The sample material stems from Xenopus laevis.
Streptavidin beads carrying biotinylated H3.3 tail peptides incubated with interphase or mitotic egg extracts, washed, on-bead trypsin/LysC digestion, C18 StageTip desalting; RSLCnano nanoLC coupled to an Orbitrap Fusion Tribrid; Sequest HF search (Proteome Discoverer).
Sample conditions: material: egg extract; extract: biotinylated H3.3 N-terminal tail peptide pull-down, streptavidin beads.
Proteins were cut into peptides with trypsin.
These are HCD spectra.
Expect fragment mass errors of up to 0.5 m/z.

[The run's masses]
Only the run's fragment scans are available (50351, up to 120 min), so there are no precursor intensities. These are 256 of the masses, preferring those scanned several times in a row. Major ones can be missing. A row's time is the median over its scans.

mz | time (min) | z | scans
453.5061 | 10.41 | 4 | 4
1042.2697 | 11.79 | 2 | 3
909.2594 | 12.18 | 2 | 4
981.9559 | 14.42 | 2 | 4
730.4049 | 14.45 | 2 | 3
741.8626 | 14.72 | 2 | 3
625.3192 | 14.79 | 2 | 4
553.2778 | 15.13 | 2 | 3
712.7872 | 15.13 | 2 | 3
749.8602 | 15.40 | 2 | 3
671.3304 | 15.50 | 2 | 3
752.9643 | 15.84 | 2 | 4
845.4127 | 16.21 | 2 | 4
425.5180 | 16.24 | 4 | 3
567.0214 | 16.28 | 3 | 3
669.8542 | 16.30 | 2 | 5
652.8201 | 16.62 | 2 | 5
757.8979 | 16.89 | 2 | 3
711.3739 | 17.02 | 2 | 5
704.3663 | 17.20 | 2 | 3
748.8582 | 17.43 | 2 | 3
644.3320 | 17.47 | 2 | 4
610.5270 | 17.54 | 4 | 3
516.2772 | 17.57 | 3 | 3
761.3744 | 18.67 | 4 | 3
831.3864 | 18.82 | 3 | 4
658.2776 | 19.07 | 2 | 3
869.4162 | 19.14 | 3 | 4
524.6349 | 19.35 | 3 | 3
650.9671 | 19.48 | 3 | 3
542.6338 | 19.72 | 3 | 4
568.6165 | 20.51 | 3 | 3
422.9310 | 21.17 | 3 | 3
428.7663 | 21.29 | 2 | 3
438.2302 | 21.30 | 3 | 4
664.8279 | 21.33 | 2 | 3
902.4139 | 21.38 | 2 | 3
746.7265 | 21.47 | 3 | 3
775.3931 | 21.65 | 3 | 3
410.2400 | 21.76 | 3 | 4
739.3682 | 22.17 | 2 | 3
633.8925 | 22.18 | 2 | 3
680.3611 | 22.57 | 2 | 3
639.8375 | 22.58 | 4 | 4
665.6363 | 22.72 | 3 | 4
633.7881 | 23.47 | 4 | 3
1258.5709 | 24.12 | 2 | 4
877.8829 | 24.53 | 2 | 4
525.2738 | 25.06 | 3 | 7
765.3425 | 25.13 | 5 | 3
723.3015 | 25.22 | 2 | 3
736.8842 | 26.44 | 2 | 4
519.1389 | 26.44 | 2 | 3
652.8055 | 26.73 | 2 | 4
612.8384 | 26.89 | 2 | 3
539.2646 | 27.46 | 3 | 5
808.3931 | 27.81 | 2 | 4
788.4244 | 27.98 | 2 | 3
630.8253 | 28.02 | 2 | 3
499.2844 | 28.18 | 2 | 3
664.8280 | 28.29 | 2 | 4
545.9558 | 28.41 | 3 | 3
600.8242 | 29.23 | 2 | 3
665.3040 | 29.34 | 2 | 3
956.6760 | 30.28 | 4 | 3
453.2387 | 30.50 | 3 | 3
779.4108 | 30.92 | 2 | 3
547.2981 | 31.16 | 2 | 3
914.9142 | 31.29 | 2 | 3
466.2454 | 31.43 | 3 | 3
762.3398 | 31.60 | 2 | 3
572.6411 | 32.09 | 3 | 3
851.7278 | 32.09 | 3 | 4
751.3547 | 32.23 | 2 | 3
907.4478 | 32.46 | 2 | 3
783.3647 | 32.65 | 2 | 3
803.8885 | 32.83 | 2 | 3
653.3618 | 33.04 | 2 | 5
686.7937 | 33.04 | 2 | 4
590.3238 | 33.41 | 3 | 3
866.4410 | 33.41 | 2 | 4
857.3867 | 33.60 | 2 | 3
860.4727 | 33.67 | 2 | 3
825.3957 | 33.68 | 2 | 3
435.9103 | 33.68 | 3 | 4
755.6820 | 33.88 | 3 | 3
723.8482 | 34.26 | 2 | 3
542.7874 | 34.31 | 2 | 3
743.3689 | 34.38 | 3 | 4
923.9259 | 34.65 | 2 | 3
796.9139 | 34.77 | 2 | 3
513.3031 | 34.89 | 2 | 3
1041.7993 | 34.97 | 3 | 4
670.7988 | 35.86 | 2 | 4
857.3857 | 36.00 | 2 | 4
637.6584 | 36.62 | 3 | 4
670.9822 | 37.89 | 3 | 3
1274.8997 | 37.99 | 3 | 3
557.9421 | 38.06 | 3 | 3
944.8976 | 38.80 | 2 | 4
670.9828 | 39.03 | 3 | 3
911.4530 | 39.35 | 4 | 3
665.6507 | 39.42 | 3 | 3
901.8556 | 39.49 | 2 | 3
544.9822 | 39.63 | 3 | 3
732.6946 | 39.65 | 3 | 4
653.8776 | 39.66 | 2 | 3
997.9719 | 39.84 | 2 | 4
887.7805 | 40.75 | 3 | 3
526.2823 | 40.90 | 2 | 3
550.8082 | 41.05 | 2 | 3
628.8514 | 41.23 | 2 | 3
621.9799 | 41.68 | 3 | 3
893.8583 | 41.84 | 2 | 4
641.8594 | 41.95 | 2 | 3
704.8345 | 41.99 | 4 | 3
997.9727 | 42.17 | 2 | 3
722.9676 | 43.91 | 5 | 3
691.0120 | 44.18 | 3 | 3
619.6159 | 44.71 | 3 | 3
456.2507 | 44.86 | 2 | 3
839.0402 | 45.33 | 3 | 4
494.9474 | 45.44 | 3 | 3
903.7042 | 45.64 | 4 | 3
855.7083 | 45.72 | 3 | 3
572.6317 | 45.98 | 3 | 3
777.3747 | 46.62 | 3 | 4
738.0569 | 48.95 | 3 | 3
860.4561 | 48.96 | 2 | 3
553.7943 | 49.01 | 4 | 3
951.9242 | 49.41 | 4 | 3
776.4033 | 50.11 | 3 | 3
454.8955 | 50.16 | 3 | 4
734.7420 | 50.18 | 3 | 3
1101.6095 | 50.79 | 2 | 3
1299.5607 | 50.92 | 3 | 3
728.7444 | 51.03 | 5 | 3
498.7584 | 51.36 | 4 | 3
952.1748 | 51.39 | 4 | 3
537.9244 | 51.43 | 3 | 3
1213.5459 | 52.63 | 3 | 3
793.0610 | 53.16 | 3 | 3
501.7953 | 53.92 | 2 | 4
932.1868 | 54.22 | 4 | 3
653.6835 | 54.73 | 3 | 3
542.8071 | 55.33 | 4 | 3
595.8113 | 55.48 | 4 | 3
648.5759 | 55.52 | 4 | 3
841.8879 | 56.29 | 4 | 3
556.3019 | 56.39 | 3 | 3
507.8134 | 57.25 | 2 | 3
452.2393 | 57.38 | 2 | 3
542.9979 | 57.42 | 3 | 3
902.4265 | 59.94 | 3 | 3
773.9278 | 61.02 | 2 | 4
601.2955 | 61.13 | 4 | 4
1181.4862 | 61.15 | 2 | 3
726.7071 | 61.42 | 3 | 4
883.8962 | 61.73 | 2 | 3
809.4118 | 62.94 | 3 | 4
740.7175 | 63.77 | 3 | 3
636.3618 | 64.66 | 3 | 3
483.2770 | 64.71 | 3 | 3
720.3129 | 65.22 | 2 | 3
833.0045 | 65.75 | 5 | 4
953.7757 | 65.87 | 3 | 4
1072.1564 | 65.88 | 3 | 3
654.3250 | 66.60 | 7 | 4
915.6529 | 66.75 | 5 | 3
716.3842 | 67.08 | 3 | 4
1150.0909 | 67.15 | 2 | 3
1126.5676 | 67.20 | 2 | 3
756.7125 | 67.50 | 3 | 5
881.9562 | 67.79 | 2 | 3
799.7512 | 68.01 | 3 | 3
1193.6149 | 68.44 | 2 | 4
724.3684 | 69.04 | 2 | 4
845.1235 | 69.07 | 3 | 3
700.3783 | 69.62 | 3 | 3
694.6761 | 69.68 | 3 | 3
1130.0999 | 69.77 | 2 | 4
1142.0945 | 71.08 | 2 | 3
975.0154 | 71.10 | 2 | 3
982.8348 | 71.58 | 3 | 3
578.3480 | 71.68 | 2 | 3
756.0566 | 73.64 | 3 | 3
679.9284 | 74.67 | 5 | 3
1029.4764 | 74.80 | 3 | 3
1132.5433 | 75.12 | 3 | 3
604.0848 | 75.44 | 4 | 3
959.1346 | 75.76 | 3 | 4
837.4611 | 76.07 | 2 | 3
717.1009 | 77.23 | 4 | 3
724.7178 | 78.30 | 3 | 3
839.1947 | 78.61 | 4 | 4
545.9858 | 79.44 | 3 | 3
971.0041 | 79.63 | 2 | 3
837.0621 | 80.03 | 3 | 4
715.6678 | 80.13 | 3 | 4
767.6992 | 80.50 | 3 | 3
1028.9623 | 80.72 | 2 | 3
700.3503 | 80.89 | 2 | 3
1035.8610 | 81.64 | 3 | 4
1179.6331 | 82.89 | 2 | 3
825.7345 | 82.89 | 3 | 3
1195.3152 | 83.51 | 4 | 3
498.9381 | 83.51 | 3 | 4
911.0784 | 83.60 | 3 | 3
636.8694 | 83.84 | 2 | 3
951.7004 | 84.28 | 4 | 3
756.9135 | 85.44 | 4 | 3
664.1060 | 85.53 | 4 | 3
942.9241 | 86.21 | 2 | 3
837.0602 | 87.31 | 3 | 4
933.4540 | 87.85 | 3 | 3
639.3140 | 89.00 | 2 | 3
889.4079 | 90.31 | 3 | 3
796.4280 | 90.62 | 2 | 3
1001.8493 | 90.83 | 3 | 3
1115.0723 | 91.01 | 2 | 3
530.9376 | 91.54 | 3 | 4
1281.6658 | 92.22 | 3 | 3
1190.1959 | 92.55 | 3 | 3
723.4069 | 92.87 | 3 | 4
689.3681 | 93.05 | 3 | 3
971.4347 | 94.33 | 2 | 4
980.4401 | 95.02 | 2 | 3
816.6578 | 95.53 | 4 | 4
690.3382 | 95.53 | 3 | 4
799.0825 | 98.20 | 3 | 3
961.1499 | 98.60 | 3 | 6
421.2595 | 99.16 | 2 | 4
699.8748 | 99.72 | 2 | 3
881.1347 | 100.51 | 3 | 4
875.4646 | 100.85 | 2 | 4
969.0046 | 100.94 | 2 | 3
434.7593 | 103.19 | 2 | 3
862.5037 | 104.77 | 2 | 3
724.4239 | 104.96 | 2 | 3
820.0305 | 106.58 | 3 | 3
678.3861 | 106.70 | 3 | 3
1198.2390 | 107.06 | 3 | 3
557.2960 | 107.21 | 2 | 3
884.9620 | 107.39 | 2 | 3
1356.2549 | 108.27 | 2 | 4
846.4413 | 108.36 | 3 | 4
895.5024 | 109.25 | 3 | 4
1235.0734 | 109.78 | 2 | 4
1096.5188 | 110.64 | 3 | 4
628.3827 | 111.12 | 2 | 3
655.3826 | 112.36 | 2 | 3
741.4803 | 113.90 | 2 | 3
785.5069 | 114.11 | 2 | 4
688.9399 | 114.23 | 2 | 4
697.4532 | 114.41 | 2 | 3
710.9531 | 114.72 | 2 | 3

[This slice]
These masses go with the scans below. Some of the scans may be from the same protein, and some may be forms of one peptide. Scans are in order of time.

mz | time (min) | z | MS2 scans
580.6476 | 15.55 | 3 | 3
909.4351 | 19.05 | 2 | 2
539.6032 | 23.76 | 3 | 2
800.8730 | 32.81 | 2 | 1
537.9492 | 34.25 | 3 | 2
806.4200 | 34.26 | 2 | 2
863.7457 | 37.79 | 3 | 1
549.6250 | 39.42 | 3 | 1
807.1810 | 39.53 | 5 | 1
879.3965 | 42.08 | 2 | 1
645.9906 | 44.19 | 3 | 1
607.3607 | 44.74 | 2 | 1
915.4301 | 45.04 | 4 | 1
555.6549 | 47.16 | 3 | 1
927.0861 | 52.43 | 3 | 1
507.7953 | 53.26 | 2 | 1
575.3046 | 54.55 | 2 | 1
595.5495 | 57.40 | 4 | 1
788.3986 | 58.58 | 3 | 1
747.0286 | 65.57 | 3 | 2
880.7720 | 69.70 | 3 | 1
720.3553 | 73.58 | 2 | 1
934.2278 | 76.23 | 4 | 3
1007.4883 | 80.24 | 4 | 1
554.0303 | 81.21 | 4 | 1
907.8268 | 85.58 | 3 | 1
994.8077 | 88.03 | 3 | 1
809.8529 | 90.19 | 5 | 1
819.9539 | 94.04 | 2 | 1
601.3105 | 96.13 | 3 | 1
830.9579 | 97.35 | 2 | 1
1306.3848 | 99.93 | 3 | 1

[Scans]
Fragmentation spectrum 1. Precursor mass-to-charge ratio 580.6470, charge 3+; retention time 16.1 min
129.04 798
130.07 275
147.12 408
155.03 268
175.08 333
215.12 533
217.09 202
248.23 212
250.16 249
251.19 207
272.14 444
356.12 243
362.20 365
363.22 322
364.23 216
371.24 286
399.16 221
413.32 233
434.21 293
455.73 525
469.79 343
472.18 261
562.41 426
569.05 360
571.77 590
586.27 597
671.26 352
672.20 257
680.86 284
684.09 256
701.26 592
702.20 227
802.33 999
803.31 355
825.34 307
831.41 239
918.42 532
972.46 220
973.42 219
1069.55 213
Annotation: y1 at 175.08, y2 at 272.14, y3 at 371.24, y4 at 472.18, y5 at 586.27, y6 at 701.26, y7 at 802.33, y9 at 972.46, y10 at 1069.55, b6 at 671.26, b8 at 825.34, b8^2 at 413.32, b9^2 at 469.79, y6 13C at 702.20, y7 13C at 803.31
Peptide: KGEKDIPGLTDNTVPR (99%)

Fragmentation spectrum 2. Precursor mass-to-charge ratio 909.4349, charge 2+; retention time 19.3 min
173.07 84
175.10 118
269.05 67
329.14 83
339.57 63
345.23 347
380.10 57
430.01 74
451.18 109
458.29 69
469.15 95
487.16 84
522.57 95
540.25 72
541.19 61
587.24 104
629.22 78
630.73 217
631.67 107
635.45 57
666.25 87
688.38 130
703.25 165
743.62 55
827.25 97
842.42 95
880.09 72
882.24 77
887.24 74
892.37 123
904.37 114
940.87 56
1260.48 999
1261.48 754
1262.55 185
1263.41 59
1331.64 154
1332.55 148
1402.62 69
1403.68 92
Annotation: y1 at 175.10, y7 at 703.25, y13 at 1260.48, y13^2 at 630.73, y14 at 1331.64, y14^2 at 666.25, y15 at 1402.62, b4 at 329.14, b6 at 487.16, y6-NH3 at 629.22, b6-H2O at 469.15, b7-H2O at 540.25, a2 at 173.07, y13 13C at 1261.48, y14 13C at 1332.55
Peptide: SLAGSAAPSNSGDGSELAAR (90%)

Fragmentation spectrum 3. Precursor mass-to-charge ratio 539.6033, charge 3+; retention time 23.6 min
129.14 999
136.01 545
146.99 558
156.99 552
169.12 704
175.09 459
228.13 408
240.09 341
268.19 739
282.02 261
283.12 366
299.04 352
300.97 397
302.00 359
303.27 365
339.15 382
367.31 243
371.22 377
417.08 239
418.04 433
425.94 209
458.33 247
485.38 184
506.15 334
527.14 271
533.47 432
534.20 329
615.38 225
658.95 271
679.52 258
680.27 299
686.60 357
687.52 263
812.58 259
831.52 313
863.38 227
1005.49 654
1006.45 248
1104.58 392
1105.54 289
Annotation: y3 at 371.22, y5 at 615.38, y7 at 831.52, y9 at 1005.49, y10 at 1104.58, y12^3 at 425.94, y13^2 at 686.60, y13^3 at 458.33, b2 at 175.09, y1-H2O at 129.14, b3-H2O at 228.13, a6 at 485.38, y1 or a2 at 146.99, y9 13C at 1006.45, y10 13C at 1105.54
Peptide: SSAPAVVSSTDMLHSK (99%)

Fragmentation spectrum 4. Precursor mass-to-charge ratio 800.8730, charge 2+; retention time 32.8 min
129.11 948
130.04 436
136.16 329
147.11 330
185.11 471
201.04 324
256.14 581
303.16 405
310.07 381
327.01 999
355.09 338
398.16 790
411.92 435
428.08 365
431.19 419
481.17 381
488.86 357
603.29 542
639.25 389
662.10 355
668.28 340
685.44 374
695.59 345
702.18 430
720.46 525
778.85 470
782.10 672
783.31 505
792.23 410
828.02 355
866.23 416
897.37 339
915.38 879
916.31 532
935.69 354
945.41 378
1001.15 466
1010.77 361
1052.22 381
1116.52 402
Annotation: y9 at 915.38, y11 at 1116.52, b2 at 185.11, b4 at 327.01, b5 at 398.16, b11 at 897.37, b8-H2O at 668.28, b3 or y2-H2O at 256.14, y9 13C at 916.31
Peptide: [Acetyl]-AAAAASSNPGGGPEM[Oxidation]VR (98%)

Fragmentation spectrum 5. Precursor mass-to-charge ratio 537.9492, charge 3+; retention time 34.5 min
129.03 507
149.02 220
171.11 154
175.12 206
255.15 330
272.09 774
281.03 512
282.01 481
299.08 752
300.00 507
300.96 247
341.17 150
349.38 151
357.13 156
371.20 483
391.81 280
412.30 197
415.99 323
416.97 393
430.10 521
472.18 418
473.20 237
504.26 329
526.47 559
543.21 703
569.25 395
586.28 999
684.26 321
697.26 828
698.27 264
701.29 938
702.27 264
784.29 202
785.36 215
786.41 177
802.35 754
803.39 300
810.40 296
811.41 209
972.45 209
Relative to scan 1, this peptide measures about 128.09 Da lighter. The peaks in common include that scan's y1, y2, y3, y4, y5, y6, y7 and y9. Moved by the same mass, divided by the ion's charge: that scan's b6 to 543.21 (b5 here), b8 to 697.26 (b7 here), b8^2 to 349.38 (b7^2 here).
Annotation: y1 at 175.12, y2 at 272.09, y3 at 371.20, y4 at 472.18, y5 at 586.28, y6 at 701.29, y7 at 802.35, y9 at 972.45, b4 at 430.10, b5 at 543.21, b7 at 697.26, b7^2 at 349.38, b8 at 810.40, y7-H2O at 784.29, y7-NH3 at 785.36, b7 13C at 698.27, y6 13C at 702.27, y7 13C at 803.39
Peptide: GEKDIPGLTDNTVPR (99%)

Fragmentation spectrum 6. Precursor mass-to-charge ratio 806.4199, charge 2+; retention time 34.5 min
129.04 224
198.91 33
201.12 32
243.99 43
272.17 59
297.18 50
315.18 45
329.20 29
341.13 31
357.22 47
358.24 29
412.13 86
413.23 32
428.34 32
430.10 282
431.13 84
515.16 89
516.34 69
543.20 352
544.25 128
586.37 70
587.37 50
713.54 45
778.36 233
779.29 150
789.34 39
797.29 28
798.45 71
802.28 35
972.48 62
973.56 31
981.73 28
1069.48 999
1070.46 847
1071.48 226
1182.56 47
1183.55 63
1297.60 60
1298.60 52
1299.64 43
Same neutral mass as scan 5, in a different charge state and at about the same time. Recurring here: that scan's b4, b5, y2, y5, y7 and y9.
Annotation: y2 at 272.17, y5 at 586.37, y7 at 802.28, y9 at 972.48, y10 at 1069.48, y11 at 1182.56, y12 at 1297.60, y13^2 at 713.54, y14^2 at 778.36, b3 at 315.18, b4 at 430.10, b5 at 543.20, b3-H2O at 297.18, b4-H2O at 412.13, a5 at 515.16, p-H2O^2 at 797.29, b4 13C at 431.13, b5 13C at 544.25, y9 13C at 973.56, y10 13C at 1070.46, y12 13C at 1298.60
Peptide: GEKDIPGLTDNTVPR (99%)

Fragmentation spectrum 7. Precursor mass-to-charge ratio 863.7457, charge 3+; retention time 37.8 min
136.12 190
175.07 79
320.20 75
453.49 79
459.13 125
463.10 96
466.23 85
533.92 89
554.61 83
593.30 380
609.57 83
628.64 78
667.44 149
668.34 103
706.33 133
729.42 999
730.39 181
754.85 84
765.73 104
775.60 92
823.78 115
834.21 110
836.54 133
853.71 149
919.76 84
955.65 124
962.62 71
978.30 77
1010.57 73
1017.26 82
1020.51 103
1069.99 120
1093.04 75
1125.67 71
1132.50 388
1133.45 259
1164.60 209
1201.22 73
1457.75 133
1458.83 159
Annotation: y5 at 593.30, y6 at 706.33, y13 at 1457.75, y13^2 at 729.42, y15^2 at 836.54, y17^2 at 962.62, b2 at 175.07, b4 at 466.23, b10 at 1132.50, b17^3 at 628.64, b3-H2O at 320.20, Imm-Y at 136.12, b10 13C at 1133.45
Peptide: SSYQSIDHVDPPADQDKLPSRAY (90%)

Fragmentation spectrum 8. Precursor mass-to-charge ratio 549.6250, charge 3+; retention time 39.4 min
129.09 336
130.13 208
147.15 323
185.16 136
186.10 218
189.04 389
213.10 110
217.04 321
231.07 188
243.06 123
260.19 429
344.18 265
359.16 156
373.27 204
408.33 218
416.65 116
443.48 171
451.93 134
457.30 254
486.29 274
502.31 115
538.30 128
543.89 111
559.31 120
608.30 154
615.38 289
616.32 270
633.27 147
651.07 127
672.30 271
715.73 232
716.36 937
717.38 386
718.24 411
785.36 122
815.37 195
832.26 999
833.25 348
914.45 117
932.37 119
Annotation: y1 at 147.15, y2 at 260.19, y3 at 373.27, y4 at 486.29, y5 at 615.38, y6 at 716.36, y7^2 at 408.33, y12^2 at 715.73, b2 at 217.04, b4 at 502.31, b6 at 718.24, b7 at 832.26, b7^2 at 416.65, y1-H2O at 129.09, b8-H2O^2 at 457.30, a2 at 189.04, y7 or b7-NH3 at 815.37, p-H2O^3 at 543.89, y6 13C at 717.38, b7 13C at 833.25
Peptide: SEERSENVTEIILK (99%)

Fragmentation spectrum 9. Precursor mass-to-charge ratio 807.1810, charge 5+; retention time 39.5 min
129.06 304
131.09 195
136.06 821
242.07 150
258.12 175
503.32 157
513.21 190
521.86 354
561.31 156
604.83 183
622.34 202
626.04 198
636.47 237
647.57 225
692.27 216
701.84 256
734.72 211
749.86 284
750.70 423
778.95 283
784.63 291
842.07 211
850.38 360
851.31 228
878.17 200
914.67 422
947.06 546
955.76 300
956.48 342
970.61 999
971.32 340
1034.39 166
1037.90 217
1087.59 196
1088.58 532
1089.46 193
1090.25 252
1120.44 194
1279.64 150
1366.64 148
Annotation: y4 at 503.32, y10 at 1120.44, y19^2 at 970.61, y19^3 at 647.57, y20^3 at 701.84, b8^2 at 521.86, b11^2 at 692.27, b12^2 at 749.86, b14^2 at 850.38, b15^2 at 914.67, b26^3 at 971.32, y1-H2O at 129.06, y2-NH3 at 258.12, b11-NH3 at 1366.64, Imm-Y at 136.06
Peptide: ESREQFQHVELDSNQTYPSTTTSSSASSTNIDDLKK isolated at M+1 (90%)

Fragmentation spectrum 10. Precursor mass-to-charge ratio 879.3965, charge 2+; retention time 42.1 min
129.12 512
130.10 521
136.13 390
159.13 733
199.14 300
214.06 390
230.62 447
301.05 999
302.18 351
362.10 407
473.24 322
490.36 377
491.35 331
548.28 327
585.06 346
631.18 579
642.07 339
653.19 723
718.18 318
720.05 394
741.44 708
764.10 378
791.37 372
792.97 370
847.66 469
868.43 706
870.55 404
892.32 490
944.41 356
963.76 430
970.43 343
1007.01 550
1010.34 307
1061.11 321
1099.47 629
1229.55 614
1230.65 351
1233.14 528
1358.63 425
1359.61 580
Annotation: y4 at 362.10, y5 at 490.36, y6 at 653.19, y8 at 868.43, y11 at 1229.55, y12 at 1358.63, b2 at 301.05, y1-H2O at 129.12, p-H2O^2 at 870.55, Imm-Y at 136.13, y11 13C at 1230.65
Peptide: WNVEMETSQYQGSAK (99%)

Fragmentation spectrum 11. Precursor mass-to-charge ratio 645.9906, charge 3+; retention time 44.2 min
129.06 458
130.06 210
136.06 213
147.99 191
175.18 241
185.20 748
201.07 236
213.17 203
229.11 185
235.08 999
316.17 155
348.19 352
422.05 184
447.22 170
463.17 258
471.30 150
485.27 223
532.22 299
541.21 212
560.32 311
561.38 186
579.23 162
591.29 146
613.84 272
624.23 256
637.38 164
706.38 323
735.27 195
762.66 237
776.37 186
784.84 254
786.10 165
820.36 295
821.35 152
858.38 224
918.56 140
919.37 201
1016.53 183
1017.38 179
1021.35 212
Annotation: y1 at 147.99, y2 at 235.08, y4 at 463.17, y5 at 591.29, y6 at 706.38, y7 at 820.36, y8 at 919.37, y16^2 at 918.56, b2 at 213.17, b4 at 447.22, b5 at 560.32, b9 at 1016.53, b14-H2O^2 at 776.37, a2 at 185.20, y7 13C at 821.35
Peptide: VLPHIPETEVNDKPMSE isolated at M+1 (99%)

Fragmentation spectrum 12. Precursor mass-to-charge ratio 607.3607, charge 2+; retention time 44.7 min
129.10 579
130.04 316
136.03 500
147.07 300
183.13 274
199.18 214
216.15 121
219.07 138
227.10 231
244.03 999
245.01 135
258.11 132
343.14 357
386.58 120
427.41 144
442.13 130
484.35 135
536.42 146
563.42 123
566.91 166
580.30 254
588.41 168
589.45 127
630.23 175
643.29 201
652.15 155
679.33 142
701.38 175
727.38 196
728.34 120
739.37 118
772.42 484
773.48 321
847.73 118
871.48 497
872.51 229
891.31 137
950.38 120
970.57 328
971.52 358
Annotation: y1 at 147.07, y5 at 588.41, y6 at 701.38, y7 at 772.42, y8 at 871.48, y9 at 970.57, b2 at 244.03, b3 at 343.14, b4 at 442.13, b7 at 739.37, y1-H2O at 129.10, y8-H2O^2 at 427.41, b2-NH3 at 227.10, a2 at 216.15, y8 13C at 872.51
Peptide: DQVVALLEKAK (99%)

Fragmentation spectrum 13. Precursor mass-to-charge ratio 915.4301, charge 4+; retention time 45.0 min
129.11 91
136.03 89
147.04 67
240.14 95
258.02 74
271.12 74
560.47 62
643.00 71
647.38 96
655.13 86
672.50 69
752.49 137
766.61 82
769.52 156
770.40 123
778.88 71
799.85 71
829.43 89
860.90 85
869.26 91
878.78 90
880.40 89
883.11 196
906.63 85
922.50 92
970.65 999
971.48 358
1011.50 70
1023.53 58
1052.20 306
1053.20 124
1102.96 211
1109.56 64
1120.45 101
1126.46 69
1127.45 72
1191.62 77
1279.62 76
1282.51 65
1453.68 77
Annotation: y1 at 147.04, y10 at 1120.45, y11 at 1191.62, y17^2 at 878.78, y19^2 at 970.65, y19^3 at 647.38, y20^2 at 1052.20, y21^2 at 1102.96, b2 at 258.02, b6 at 769.52, b8 at 1011.50, b9 at 1126.46, b13^2 at 778.88, y1-H2O at 129.11, b2-H2O at 240.14, b7-H2O at 880.40, b9-NH3 at 1109.56, Imm-Y at 136.03
Peptide: EQFQHVELDSNQTYPSTTTSSSASSTNIDDLKK (90%)

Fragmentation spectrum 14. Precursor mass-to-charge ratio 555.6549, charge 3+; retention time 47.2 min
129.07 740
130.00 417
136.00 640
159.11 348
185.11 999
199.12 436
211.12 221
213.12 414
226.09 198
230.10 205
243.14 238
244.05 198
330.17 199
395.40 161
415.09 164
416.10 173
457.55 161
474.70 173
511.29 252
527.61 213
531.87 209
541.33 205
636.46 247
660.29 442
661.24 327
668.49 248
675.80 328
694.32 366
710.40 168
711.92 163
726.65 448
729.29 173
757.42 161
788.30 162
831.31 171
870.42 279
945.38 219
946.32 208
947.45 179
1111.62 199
Annotation: y6 at 660.29, y7 at 788.30, y10 at 1111.62, y13^2 at 711.92, b2 at 243.14, b2-NH3 at 226.09, Imm-Y at 136.00
Peptide: NQTPLPLIKPYAGPR (75%)

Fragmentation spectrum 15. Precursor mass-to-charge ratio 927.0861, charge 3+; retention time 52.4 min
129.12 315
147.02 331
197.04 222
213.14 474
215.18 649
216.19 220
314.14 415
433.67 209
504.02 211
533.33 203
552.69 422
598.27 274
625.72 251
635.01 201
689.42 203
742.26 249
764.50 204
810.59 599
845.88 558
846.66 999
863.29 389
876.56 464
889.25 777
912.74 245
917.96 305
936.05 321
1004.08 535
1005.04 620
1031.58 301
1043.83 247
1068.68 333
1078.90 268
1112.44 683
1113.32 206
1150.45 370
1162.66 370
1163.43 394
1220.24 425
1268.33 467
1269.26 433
Annotation: y1 at 147.02, y7 at 876.56, y16^2 at 889.25, y18^2 at 1004.08, y19^2 at 1068.68, y20^2 at 1112.44, y21^2 at 1162.66, y22^2 at 1220.24, y23^2 at 1268.33, y1-H2O at 129.12, a2 at 215.18, b20-H2O^2 or b20-NH3^2 at 1078.90
Peptide: ELPDTSETEGVDEGNSEIRDLSEEK isolated at M+1 (90%)

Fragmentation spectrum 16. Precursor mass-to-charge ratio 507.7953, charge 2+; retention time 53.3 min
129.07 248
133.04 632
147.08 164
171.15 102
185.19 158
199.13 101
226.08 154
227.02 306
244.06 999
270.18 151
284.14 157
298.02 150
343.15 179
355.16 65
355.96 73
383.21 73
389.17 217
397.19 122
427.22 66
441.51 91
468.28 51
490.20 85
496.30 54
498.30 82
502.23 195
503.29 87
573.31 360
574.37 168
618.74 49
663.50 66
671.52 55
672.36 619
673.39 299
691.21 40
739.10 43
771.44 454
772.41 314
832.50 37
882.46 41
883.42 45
Relative to scan 12, this peptide measures about 199.13 Da lighter. Shared peaks include scan 12's b2, b3 and y1. Moved by the same mass: scan 12's y5 to 389.17 (y3 here), y6 to 502.23 (y4 here), y7 to 573.31 (y5 here), y8 to 672.36 (y6 here), y9 to 771.44 (y7 here).
Annotation: y1 at 147.08, y3 at 389.17, y4 at 502.23, y5 at 573.31, y6 at 672.36, y7 at 771.44, b2 at 244.06, b3 at 343.15, y1-H2O at 129.07, y8-NH3 at 882.46, b2-H2O at 226.08, b2-NH3 at 227.02, b5-NH3 at 496.30, y4 13C at 503.29, y5 13C at 574.37, y6 13C at 673.39
Peptide: DQVVALLEK (99%)

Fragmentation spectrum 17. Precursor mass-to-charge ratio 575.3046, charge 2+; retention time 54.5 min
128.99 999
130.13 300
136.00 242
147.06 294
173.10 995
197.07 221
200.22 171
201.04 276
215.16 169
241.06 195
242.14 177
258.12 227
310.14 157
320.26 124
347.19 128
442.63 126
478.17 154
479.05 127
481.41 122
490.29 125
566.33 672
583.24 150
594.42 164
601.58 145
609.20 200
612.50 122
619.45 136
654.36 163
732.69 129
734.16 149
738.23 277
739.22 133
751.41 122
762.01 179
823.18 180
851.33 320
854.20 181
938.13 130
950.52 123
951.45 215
Annotation: y1 at 147.06, y3 at 347.19, y4 at 478.17, y5 at 609.20, y6 at 738.23, y7 at 851.33, y8 at 950.52, y1-H2O at 128.99, p-H2O^2 at 566.33, y6 13C at 739.22
Peptide: QAVIEMMSIK (98%)

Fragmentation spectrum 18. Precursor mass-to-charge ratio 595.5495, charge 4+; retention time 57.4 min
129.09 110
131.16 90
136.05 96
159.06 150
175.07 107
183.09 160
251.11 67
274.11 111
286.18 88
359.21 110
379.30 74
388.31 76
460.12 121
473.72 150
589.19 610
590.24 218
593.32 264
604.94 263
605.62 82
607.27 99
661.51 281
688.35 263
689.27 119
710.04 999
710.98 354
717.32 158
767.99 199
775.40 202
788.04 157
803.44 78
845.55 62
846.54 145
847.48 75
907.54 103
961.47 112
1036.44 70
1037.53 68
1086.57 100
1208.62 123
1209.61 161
Annotation: y1 at 175.07, y2 at 274.11, y5 at 593.32, y7 at 907.54, y8 at 1036.44, y10 at 1208.62, y10^2 at 604.94, y11^2 at 661.51, y12^2 at 710.04, y12^3 at 473.72, b3 at 359.21, b4 at 460.12, b5 at 589.19, b6 at 688.35, b7 at 775.40, b7^2 at 388.31, b9 at 961.47, b7-H2O^2 at 379.30, a1 at 129.09, y15^2 or b8 at 846.54, Imm-Y at 136.05, Imm-W at 159.06, b5 13C at 590.24, b6 13C at 689.27
Peptide: RMATEVSADPLGDEWKGYVVR (99%)

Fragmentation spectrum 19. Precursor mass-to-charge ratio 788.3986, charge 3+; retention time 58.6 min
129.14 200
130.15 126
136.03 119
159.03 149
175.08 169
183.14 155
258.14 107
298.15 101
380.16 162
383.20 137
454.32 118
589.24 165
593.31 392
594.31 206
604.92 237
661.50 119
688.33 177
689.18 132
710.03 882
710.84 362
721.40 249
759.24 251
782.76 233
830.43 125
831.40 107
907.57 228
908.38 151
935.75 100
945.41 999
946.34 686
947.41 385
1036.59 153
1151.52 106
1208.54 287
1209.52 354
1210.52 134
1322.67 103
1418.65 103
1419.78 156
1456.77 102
Annotation: y1 at 175.08, y5 at 593.31, y6 at 721.40, y7 at 907.57, y7^2 at 454.32, y8 at 1036.59, y9 at 1151.52, y10 at 1208.54, y10^2 at 604.92, y11^2 at 661.50, y12 at 1418.65, y12^2 at 710.03, b5 at 589.24, b6 at 688.33, b7 at 759.24, b7^2 at 380.16, b8 at 830.43, b9 at 945.41, b14 at 1456.77, a1 at 129.14, p-H2O^3 at 782.76, Imm-Y at 136.03, Imm-W at 159.03, y5 13C at 594.31, y7 13C at 908.38, b9 13C at 946.34
Peptide: RMATEVAADPLGDEWKGYVVR (99%)

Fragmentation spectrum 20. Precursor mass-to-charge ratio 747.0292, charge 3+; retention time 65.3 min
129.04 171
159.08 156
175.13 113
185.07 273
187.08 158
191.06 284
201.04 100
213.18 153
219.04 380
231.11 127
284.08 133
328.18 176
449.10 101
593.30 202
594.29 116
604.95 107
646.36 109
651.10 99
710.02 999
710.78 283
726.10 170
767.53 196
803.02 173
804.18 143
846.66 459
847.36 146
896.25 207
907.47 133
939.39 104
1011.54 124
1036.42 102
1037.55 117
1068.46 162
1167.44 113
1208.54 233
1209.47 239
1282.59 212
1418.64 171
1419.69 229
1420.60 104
Against scan 18, the neutral mass is about 140.10 Da lighter. Recurring here: that scan's y1, y5, y7, y8, y10, y10^2 and y12^2. Moved by the same mass: scan 18's b3 to 219.04 (b2 here), b5 to 449.10 (b4 here).
Annotation: y1 at 175.13, y3^2 at 187.08, y5 at 593.30, y7 at 907.47, y8 at 1036.42, y10 at 1208.54, y10^2 at 604.95, y12 at 1418.64, y12^2 at 710.02, y13^2 at 767.53, y14^2 at 803.02, y15^2 at 846.66, y16^2 at 896.25, b2 at 219.04, b4 at 449.10, y19-H2O^2 at 1037.55, b2-H2O at 201.04, a2 at 191.06, Imm-W at 159.08
Peptide: M[Oxidation]ATEVSADPLGDEWKGYVVR (99%)

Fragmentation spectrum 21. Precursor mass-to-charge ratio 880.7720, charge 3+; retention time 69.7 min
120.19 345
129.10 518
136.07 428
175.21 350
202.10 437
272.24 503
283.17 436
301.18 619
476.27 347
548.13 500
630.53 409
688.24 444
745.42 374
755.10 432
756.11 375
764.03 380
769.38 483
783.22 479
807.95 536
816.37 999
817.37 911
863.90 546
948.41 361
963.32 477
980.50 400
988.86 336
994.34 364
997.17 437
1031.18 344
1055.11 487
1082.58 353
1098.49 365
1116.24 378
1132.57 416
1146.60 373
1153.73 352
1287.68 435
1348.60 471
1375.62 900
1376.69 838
Annotation: y14^2 at 769.38, y18^2 at 948.41, b6 at 745.42, b7 at 816.37, b14^2 at 783.22, a1 or y1-H2O at 129.10, Imm-F at 120.19
Peptide: RLFSQLAGDDM[Oxidation]EVSAAELM[Oxidation]GILNK (90%)

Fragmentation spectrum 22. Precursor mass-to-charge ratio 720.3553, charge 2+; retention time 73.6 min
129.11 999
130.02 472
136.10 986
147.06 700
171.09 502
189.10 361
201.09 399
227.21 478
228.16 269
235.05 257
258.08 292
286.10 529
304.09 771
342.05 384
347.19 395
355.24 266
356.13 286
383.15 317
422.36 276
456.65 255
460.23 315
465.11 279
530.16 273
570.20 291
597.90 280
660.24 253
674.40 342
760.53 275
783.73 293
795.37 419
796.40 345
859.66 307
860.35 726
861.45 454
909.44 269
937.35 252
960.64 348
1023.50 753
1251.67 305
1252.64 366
Annotation: y1 at 147.06, y3 at 347.19, y4 at 460.23, y6 at 674.40, y7 at 860.35, y8 at 1023.50, y10 at 1251.67, b2 at 189.10, b3 at 304.09, y1-H2O at 129.11, b2-H2O at 171.09, b3-H2O at 286.10, Imm-Y at 136.10, y7 13C at 861.45
Peptide: TSDLYWDVIEAK (99%)

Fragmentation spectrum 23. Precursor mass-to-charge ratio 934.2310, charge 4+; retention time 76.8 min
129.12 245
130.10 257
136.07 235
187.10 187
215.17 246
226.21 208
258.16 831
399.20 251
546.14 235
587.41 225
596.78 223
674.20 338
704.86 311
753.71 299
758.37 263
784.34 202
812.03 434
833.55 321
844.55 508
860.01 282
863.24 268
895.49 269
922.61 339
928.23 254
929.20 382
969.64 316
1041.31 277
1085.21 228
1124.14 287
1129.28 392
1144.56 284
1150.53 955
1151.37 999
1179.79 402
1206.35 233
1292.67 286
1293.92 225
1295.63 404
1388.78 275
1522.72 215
Annotation: no assignments
Peptide: not identified

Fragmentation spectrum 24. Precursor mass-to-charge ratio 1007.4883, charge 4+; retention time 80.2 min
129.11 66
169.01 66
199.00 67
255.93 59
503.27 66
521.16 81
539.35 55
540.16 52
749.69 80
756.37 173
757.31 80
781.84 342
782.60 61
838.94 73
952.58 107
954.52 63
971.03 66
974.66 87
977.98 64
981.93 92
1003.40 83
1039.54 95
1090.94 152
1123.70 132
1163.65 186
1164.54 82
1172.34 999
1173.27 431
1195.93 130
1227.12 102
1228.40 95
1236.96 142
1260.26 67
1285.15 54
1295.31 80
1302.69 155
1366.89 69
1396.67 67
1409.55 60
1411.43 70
Annotation: y16^2 at 981.93, y19^2 at 1123.70, y19^3 at 749.69, y20^2 at 1172.34, y20^3 at 781.84, y21^2 at 1236.96, y23^2 at 1366.89, y29^3 at 1090.94, b8 at 756.37, b10 at 952.58, b11 at 1039.54, y1-H2O at 129.11, b6-NH3 at 539.35, a2 at 169.01, b8 13C at 757.31
Peptide: PVGQSSAEPVSPASEMEPPADDLITESMIREEEKLEK isolated at M+1 (90%)

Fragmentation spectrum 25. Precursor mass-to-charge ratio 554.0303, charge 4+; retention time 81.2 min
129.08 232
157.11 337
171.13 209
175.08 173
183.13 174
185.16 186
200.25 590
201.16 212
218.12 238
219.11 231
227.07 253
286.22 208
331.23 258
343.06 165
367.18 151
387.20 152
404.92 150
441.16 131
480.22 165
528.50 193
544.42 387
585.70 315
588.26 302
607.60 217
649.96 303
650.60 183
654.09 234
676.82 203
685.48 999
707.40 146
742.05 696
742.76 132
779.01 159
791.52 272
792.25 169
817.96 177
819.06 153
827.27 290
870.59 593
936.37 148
Annotation: y1 at 175.08, y3 at 331.23, y10^2 at 585.70, y11^2 at 649.96, y12^2 at 685.48, y13^2 at 742.05, y14^2 at 791.52, y16^2 at 870.59, y17^2 at 936.37, b3 at 343.06, y1-H2O at 157.11, a2 at 200.25, y15^2 or b8-NH3 at 827.27
Peptide: NLDMSAVLAEITHTDRDGVR (99%)

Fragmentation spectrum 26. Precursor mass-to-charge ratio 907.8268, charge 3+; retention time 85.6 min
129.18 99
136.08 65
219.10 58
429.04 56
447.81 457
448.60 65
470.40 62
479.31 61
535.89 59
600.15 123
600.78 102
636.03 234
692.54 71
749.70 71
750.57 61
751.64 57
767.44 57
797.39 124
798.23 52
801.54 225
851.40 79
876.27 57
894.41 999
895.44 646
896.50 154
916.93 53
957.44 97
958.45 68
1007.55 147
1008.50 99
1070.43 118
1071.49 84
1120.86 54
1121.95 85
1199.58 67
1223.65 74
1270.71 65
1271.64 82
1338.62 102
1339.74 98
Annotation: y7 at 797.39, y8 at 894.41, y8^2 at 447.81, y9 at 1007.55, y11 at 1223.65, y12 at 1338.62, b4 at 429.04, b10 at 957.44, b10^2 at 479.31, b11 at 1070.43, b11^2 at 535.89, b12 at 1199.58, b12^2 at 600.15, b13 at 1270.71, b13^2 at 636.03, b14^2 at 692.54, b15^2 at 749.70, b16^2 at 801.54, y7 13C at 798.23, y8 13C at 895.44, b10 13C at 958.45, y9 13C at 1008.50, b11 13C at 1071.49, y12 13C at 1339.74
Peptide: KEGNASGVTLLEALDCIIPPQRPTAK (90%)

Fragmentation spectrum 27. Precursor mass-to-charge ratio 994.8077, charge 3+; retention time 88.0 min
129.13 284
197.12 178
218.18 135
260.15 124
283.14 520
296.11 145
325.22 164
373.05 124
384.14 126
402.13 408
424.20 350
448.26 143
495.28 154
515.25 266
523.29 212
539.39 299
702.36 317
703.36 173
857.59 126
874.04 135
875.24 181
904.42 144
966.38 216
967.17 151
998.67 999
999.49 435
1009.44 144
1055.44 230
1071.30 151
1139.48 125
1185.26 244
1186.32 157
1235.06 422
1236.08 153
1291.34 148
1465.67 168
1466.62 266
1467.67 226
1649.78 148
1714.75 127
Annotation: y5 at 539.39, y6 at 702.36, y8 at 904.42, y15^2 at 857.59, y18^2 at 998.67, y19^2 at 1055.44, y21^2 at 1185.26, y22^2 at 1235.06, y23^2 at 1291.34, b3 at 260.15, b5 at 402.13, b6 at 515.25, b19^2 at 966.38, y4-H2O at 424.20, b5-H2O at 384.14, y6 13C at 703.36
Peptide: SGDAAIVEMIPGKPM[Oxidation]CVESFSDYPPLGR (90%)

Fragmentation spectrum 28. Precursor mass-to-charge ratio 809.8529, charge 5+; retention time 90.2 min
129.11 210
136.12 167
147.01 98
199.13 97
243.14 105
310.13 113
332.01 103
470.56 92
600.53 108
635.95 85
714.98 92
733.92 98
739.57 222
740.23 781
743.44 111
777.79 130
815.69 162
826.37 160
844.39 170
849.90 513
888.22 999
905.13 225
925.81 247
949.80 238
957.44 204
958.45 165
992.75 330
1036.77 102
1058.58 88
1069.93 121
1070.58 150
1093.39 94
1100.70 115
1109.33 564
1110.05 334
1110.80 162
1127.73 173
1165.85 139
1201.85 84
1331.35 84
Annotation: y1 at 147.01, y2 at 310.13, y19^2 at 1109.33, y19^3 at 740.23, y20^2 at 1165.85, y20^3 at 777.79, y22^3 at 849.90, y23^2 at 1331.35, y23^3 at 888.22, y24^3 at 925.81, b8 at 743.44, b9 at 844.39, b10 at 957.44, b11 at 1070.58, b12^2 at 600.53, b13^2 at 635.95, y1-H2O at 129.11, b9-H2O at 826.37, Imm-Y at 136.12
Peptide: KEGNASGVTLLEALDCIIPPQRPTAKPLRLPLQDVYK isolated at M+1 (90%)

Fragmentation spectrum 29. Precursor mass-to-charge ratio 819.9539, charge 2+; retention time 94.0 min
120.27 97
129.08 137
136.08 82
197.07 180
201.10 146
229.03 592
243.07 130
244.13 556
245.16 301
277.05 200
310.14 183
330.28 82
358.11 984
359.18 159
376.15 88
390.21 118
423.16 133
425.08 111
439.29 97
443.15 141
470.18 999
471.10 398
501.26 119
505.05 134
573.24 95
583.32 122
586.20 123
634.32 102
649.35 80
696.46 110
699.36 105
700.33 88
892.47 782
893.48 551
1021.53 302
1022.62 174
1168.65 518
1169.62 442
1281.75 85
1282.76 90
Annotation: y2 at 244.13, y4 at 470.18, y5 at 583.32, y6 at 696.46, y8 at 892.47, y9 at 1021.53, y10 at 1168.65, y11 at 1281.75, b2 at 229.03, b3 at 358.11, y1-H2O at 129.08, a2 at 201.10, a4 at 443.15, b3 13C at 359.18, y8 13C at 893.48, y9 13C at 1022.62
Peptide: LDEIFEPVLIPEPK (99%)

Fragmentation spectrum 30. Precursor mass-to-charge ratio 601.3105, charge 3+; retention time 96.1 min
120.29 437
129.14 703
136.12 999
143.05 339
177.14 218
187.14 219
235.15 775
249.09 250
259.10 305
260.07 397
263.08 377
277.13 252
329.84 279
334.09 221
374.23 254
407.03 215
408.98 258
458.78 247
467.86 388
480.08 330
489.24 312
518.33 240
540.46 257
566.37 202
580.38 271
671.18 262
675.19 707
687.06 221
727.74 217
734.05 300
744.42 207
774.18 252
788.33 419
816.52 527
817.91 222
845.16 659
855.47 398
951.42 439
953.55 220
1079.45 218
Annotation: y2 at 260.07, y3 at 374.23, y4 at 489.24, y5 at 675.19, y6 at 788.33, y7 at 951.42, y8 at 1079.45, y8^2 at 540.46, y12^2 at 816.52, y13^2 at 845.16, a2 at 143.05, Imm-Y at 136.12
Peptide: LGFEEFKYLWDNIK (99%)

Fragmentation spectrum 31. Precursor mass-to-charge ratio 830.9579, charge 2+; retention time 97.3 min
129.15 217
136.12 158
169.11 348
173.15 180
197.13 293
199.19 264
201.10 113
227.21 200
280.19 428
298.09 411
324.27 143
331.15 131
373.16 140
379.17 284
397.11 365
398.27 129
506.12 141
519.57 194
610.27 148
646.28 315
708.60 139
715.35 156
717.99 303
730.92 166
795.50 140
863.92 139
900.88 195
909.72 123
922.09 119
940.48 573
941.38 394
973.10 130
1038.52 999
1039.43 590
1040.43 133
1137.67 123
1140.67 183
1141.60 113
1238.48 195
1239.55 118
Annotation: y3 at 331.15, y6 at 646.28, y8 at 941.38, y9 at 1038.52, y10 at 1137.67, y11 at 1238.48, y13^2 at 717.99, b2 at 227.21, b3 at 324.27, y1-H2O at 129.15, y7-H3PO4 at 715.35, y9-H3PO4 at 940.48, y11-H3PO4 at 1140.67, b5-H2O at 506.12, a2 at 199.19, y9 13C at 1039.43, y11-H3PO4 13C at 1141.60
Peptide: LLPVTVPQS[Phospho]PAFALK (95%)

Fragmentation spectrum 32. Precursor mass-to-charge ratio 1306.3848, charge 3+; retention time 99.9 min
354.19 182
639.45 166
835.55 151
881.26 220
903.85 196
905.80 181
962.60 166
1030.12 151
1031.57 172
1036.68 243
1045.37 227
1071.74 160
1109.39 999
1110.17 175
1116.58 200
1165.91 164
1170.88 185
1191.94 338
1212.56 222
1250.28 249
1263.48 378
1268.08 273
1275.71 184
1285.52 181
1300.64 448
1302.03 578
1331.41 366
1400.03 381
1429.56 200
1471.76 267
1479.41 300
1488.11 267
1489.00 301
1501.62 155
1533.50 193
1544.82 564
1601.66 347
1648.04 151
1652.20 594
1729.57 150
Annotation: y19^2 at 1109.39, y20^2 at 1165.91, y23^2 at 1331.41, y26^2 at 1488.11, y27^2 at 1544.82, y27^3 at 1030.12, y31^2 at 1729.57, y35^3 at 1263.48, b11 at 1071.74, b28^2 at 1471.76, b4-H2O at 354.19
Peptide: EGNASGVTLLEALDCIIPPQRPTAKPLRLPLQDVYK isolated at M+1 (55%)

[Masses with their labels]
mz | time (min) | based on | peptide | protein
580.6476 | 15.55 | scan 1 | KGEKDIPGLTDNTVPR | rps6
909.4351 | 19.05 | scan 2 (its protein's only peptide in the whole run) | SLAGSAAPSNSGDGSELAAR | Elongation factor 1-delta (A0A974CPL5) (rests on one peptide)
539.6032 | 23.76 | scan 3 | SSAPAVVSSTDMLHSK | ckap5-a
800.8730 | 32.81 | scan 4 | [Acetyl]-AAAAASSNPGGGPEM[Oxidation]VR | a variant or close relative of mapk1
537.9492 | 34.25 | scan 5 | GEKDIPGLTDNTVPR | rps6
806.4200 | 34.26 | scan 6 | GEKDIPGLTDNTVPR | rps6
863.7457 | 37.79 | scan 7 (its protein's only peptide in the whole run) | SSYQSIDHVDPPADQDKLPSRAY | agtrap.L (rests on one peptide)
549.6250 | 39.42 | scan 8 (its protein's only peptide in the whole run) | SEERSENVTEIILK | Opioid growth factor receptor-like protein 1 (A0A1L8ET41) (rests on one peptide)
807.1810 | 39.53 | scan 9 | ESREQFQHVELDSNQTYPSTTTSSSASSTNIDDLKK isolated at M+1 | ckap5-a
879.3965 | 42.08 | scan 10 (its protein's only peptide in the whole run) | WNVEMETSQYQGSAK | iws1-a (rests on one peptide)
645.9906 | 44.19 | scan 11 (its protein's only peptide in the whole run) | VLPHIPETEVNDKPMSE isolated at M+1 | Opioid growth factor receptor-like protein 1 (A0A1L8ET41) (rests on one peptide)
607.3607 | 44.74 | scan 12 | DQVVALLEKAK | ckap5-a
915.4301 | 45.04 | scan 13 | EQFQHVELDSNQTYPSTTTSSSASSTNIDDLKK | ckap5-a
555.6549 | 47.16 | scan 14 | NQTPLPLIKPYAGPR (uncertain) | -
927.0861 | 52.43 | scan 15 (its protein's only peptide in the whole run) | ELPDTSETEGVDEGNSEIRDLSEEK isolated at M+1 | Opioid growth factor receptor-like protein 1 (A0A1L8ET41) (rests on one peptide)
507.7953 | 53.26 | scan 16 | DQVVALLEK | ckap5-a
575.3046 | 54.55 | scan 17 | QAVIEMMSIK | pfdn5.S
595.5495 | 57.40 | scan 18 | RMATEVSADPLGDEWKGYVVR | a variant or close relative of rps6
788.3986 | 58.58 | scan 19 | RMATEVAADPLGDEWKGYVVR | rps6
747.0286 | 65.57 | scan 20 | M[Oxidation]ATEVSADPLGDEWKGYVVR | a variant or close relative of rps6
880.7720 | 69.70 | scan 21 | RLFSQLAGDDM[Oxidation]EVSAAELM[Oxidation]GILNK | capns2.S
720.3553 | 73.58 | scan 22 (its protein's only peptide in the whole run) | TSDLYWDVIEAK | Uncharacterized protein LOC121397877 (A0A8J1LQH3) (rests on one peptide)
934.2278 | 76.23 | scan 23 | unassigned | -
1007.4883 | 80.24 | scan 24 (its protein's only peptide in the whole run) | PVGQSSAEPVSPASEMEPPADDLITESMIREEEKLEK isolated at M+1 | hells.S (rests on one peptide)
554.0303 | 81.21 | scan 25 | NLDMSAVLAEITHTDRDGVR | nrbp1.L
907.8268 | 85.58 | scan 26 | KEGNASGVTLLEALDCIIPPQRPTAK | eef1ao
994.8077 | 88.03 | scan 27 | SGDAAIVEMIPGKPM[Oxidation]CVESFSDYPPLGR | eef1ao
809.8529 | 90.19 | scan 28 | KEGNASGVTLLEALDCIIPPQRPTAKPLRLPLQDVYK isolated at M+1 | eef1ao
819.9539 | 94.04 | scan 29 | LDEIFEPVLIPEPK | ckap5-a
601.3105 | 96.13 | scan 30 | LGFEEFKYLWDNIK | capns2.S
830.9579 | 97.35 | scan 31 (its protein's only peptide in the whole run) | LLPVTVPQS[Phospho]PAFALK | tpx2-a (or a close relative) (rests on one peptide)
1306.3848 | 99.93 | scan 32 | EGNASGVTLLEALDCIIPPQRPTAKPLRLPLQDVYK isolated at M+1 (uncertain) | eef1ao, if the peptide is right

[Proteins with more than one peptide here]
- Scans 1, 5, 6, 18, 19 and 20: 5 peptides of Small ribosomal subunit protein eS6 (rps6, P39017) or of its close relatives.
- Scans 3, 9, 12, 13, 16 and 29: 6 peptides of Cytoskeleton-associated protein 5-A (ckap5-a, Q9PT63). These scans cover residues 1063-1073, 1542-1555, 1999-2014 and 2020-2055 of its 2065 residues.
- Scans 8, 11 and 15: 3 peptides of Opioid growth factor receptor-like protein 1 (LOC108702031, A0A1L8ET41). These scans cover residues 331-344, 368-392 and 702-718 of its 718 residues.
- Scans 21 and 30: 2 peptides of EF-hand domain-containing protein (capns2.S, A0A974H526). These scans cover residues 72-95 and 128-141 of its 237 residues.
- Scans 26, 27 and 28: 3 peptides of Elongation factor 1-alpha, oocyte form (eef1ao, P17507). These scans cover residues 219-255 and 396-423 of its 461 residues. Scan 32 may belong here too.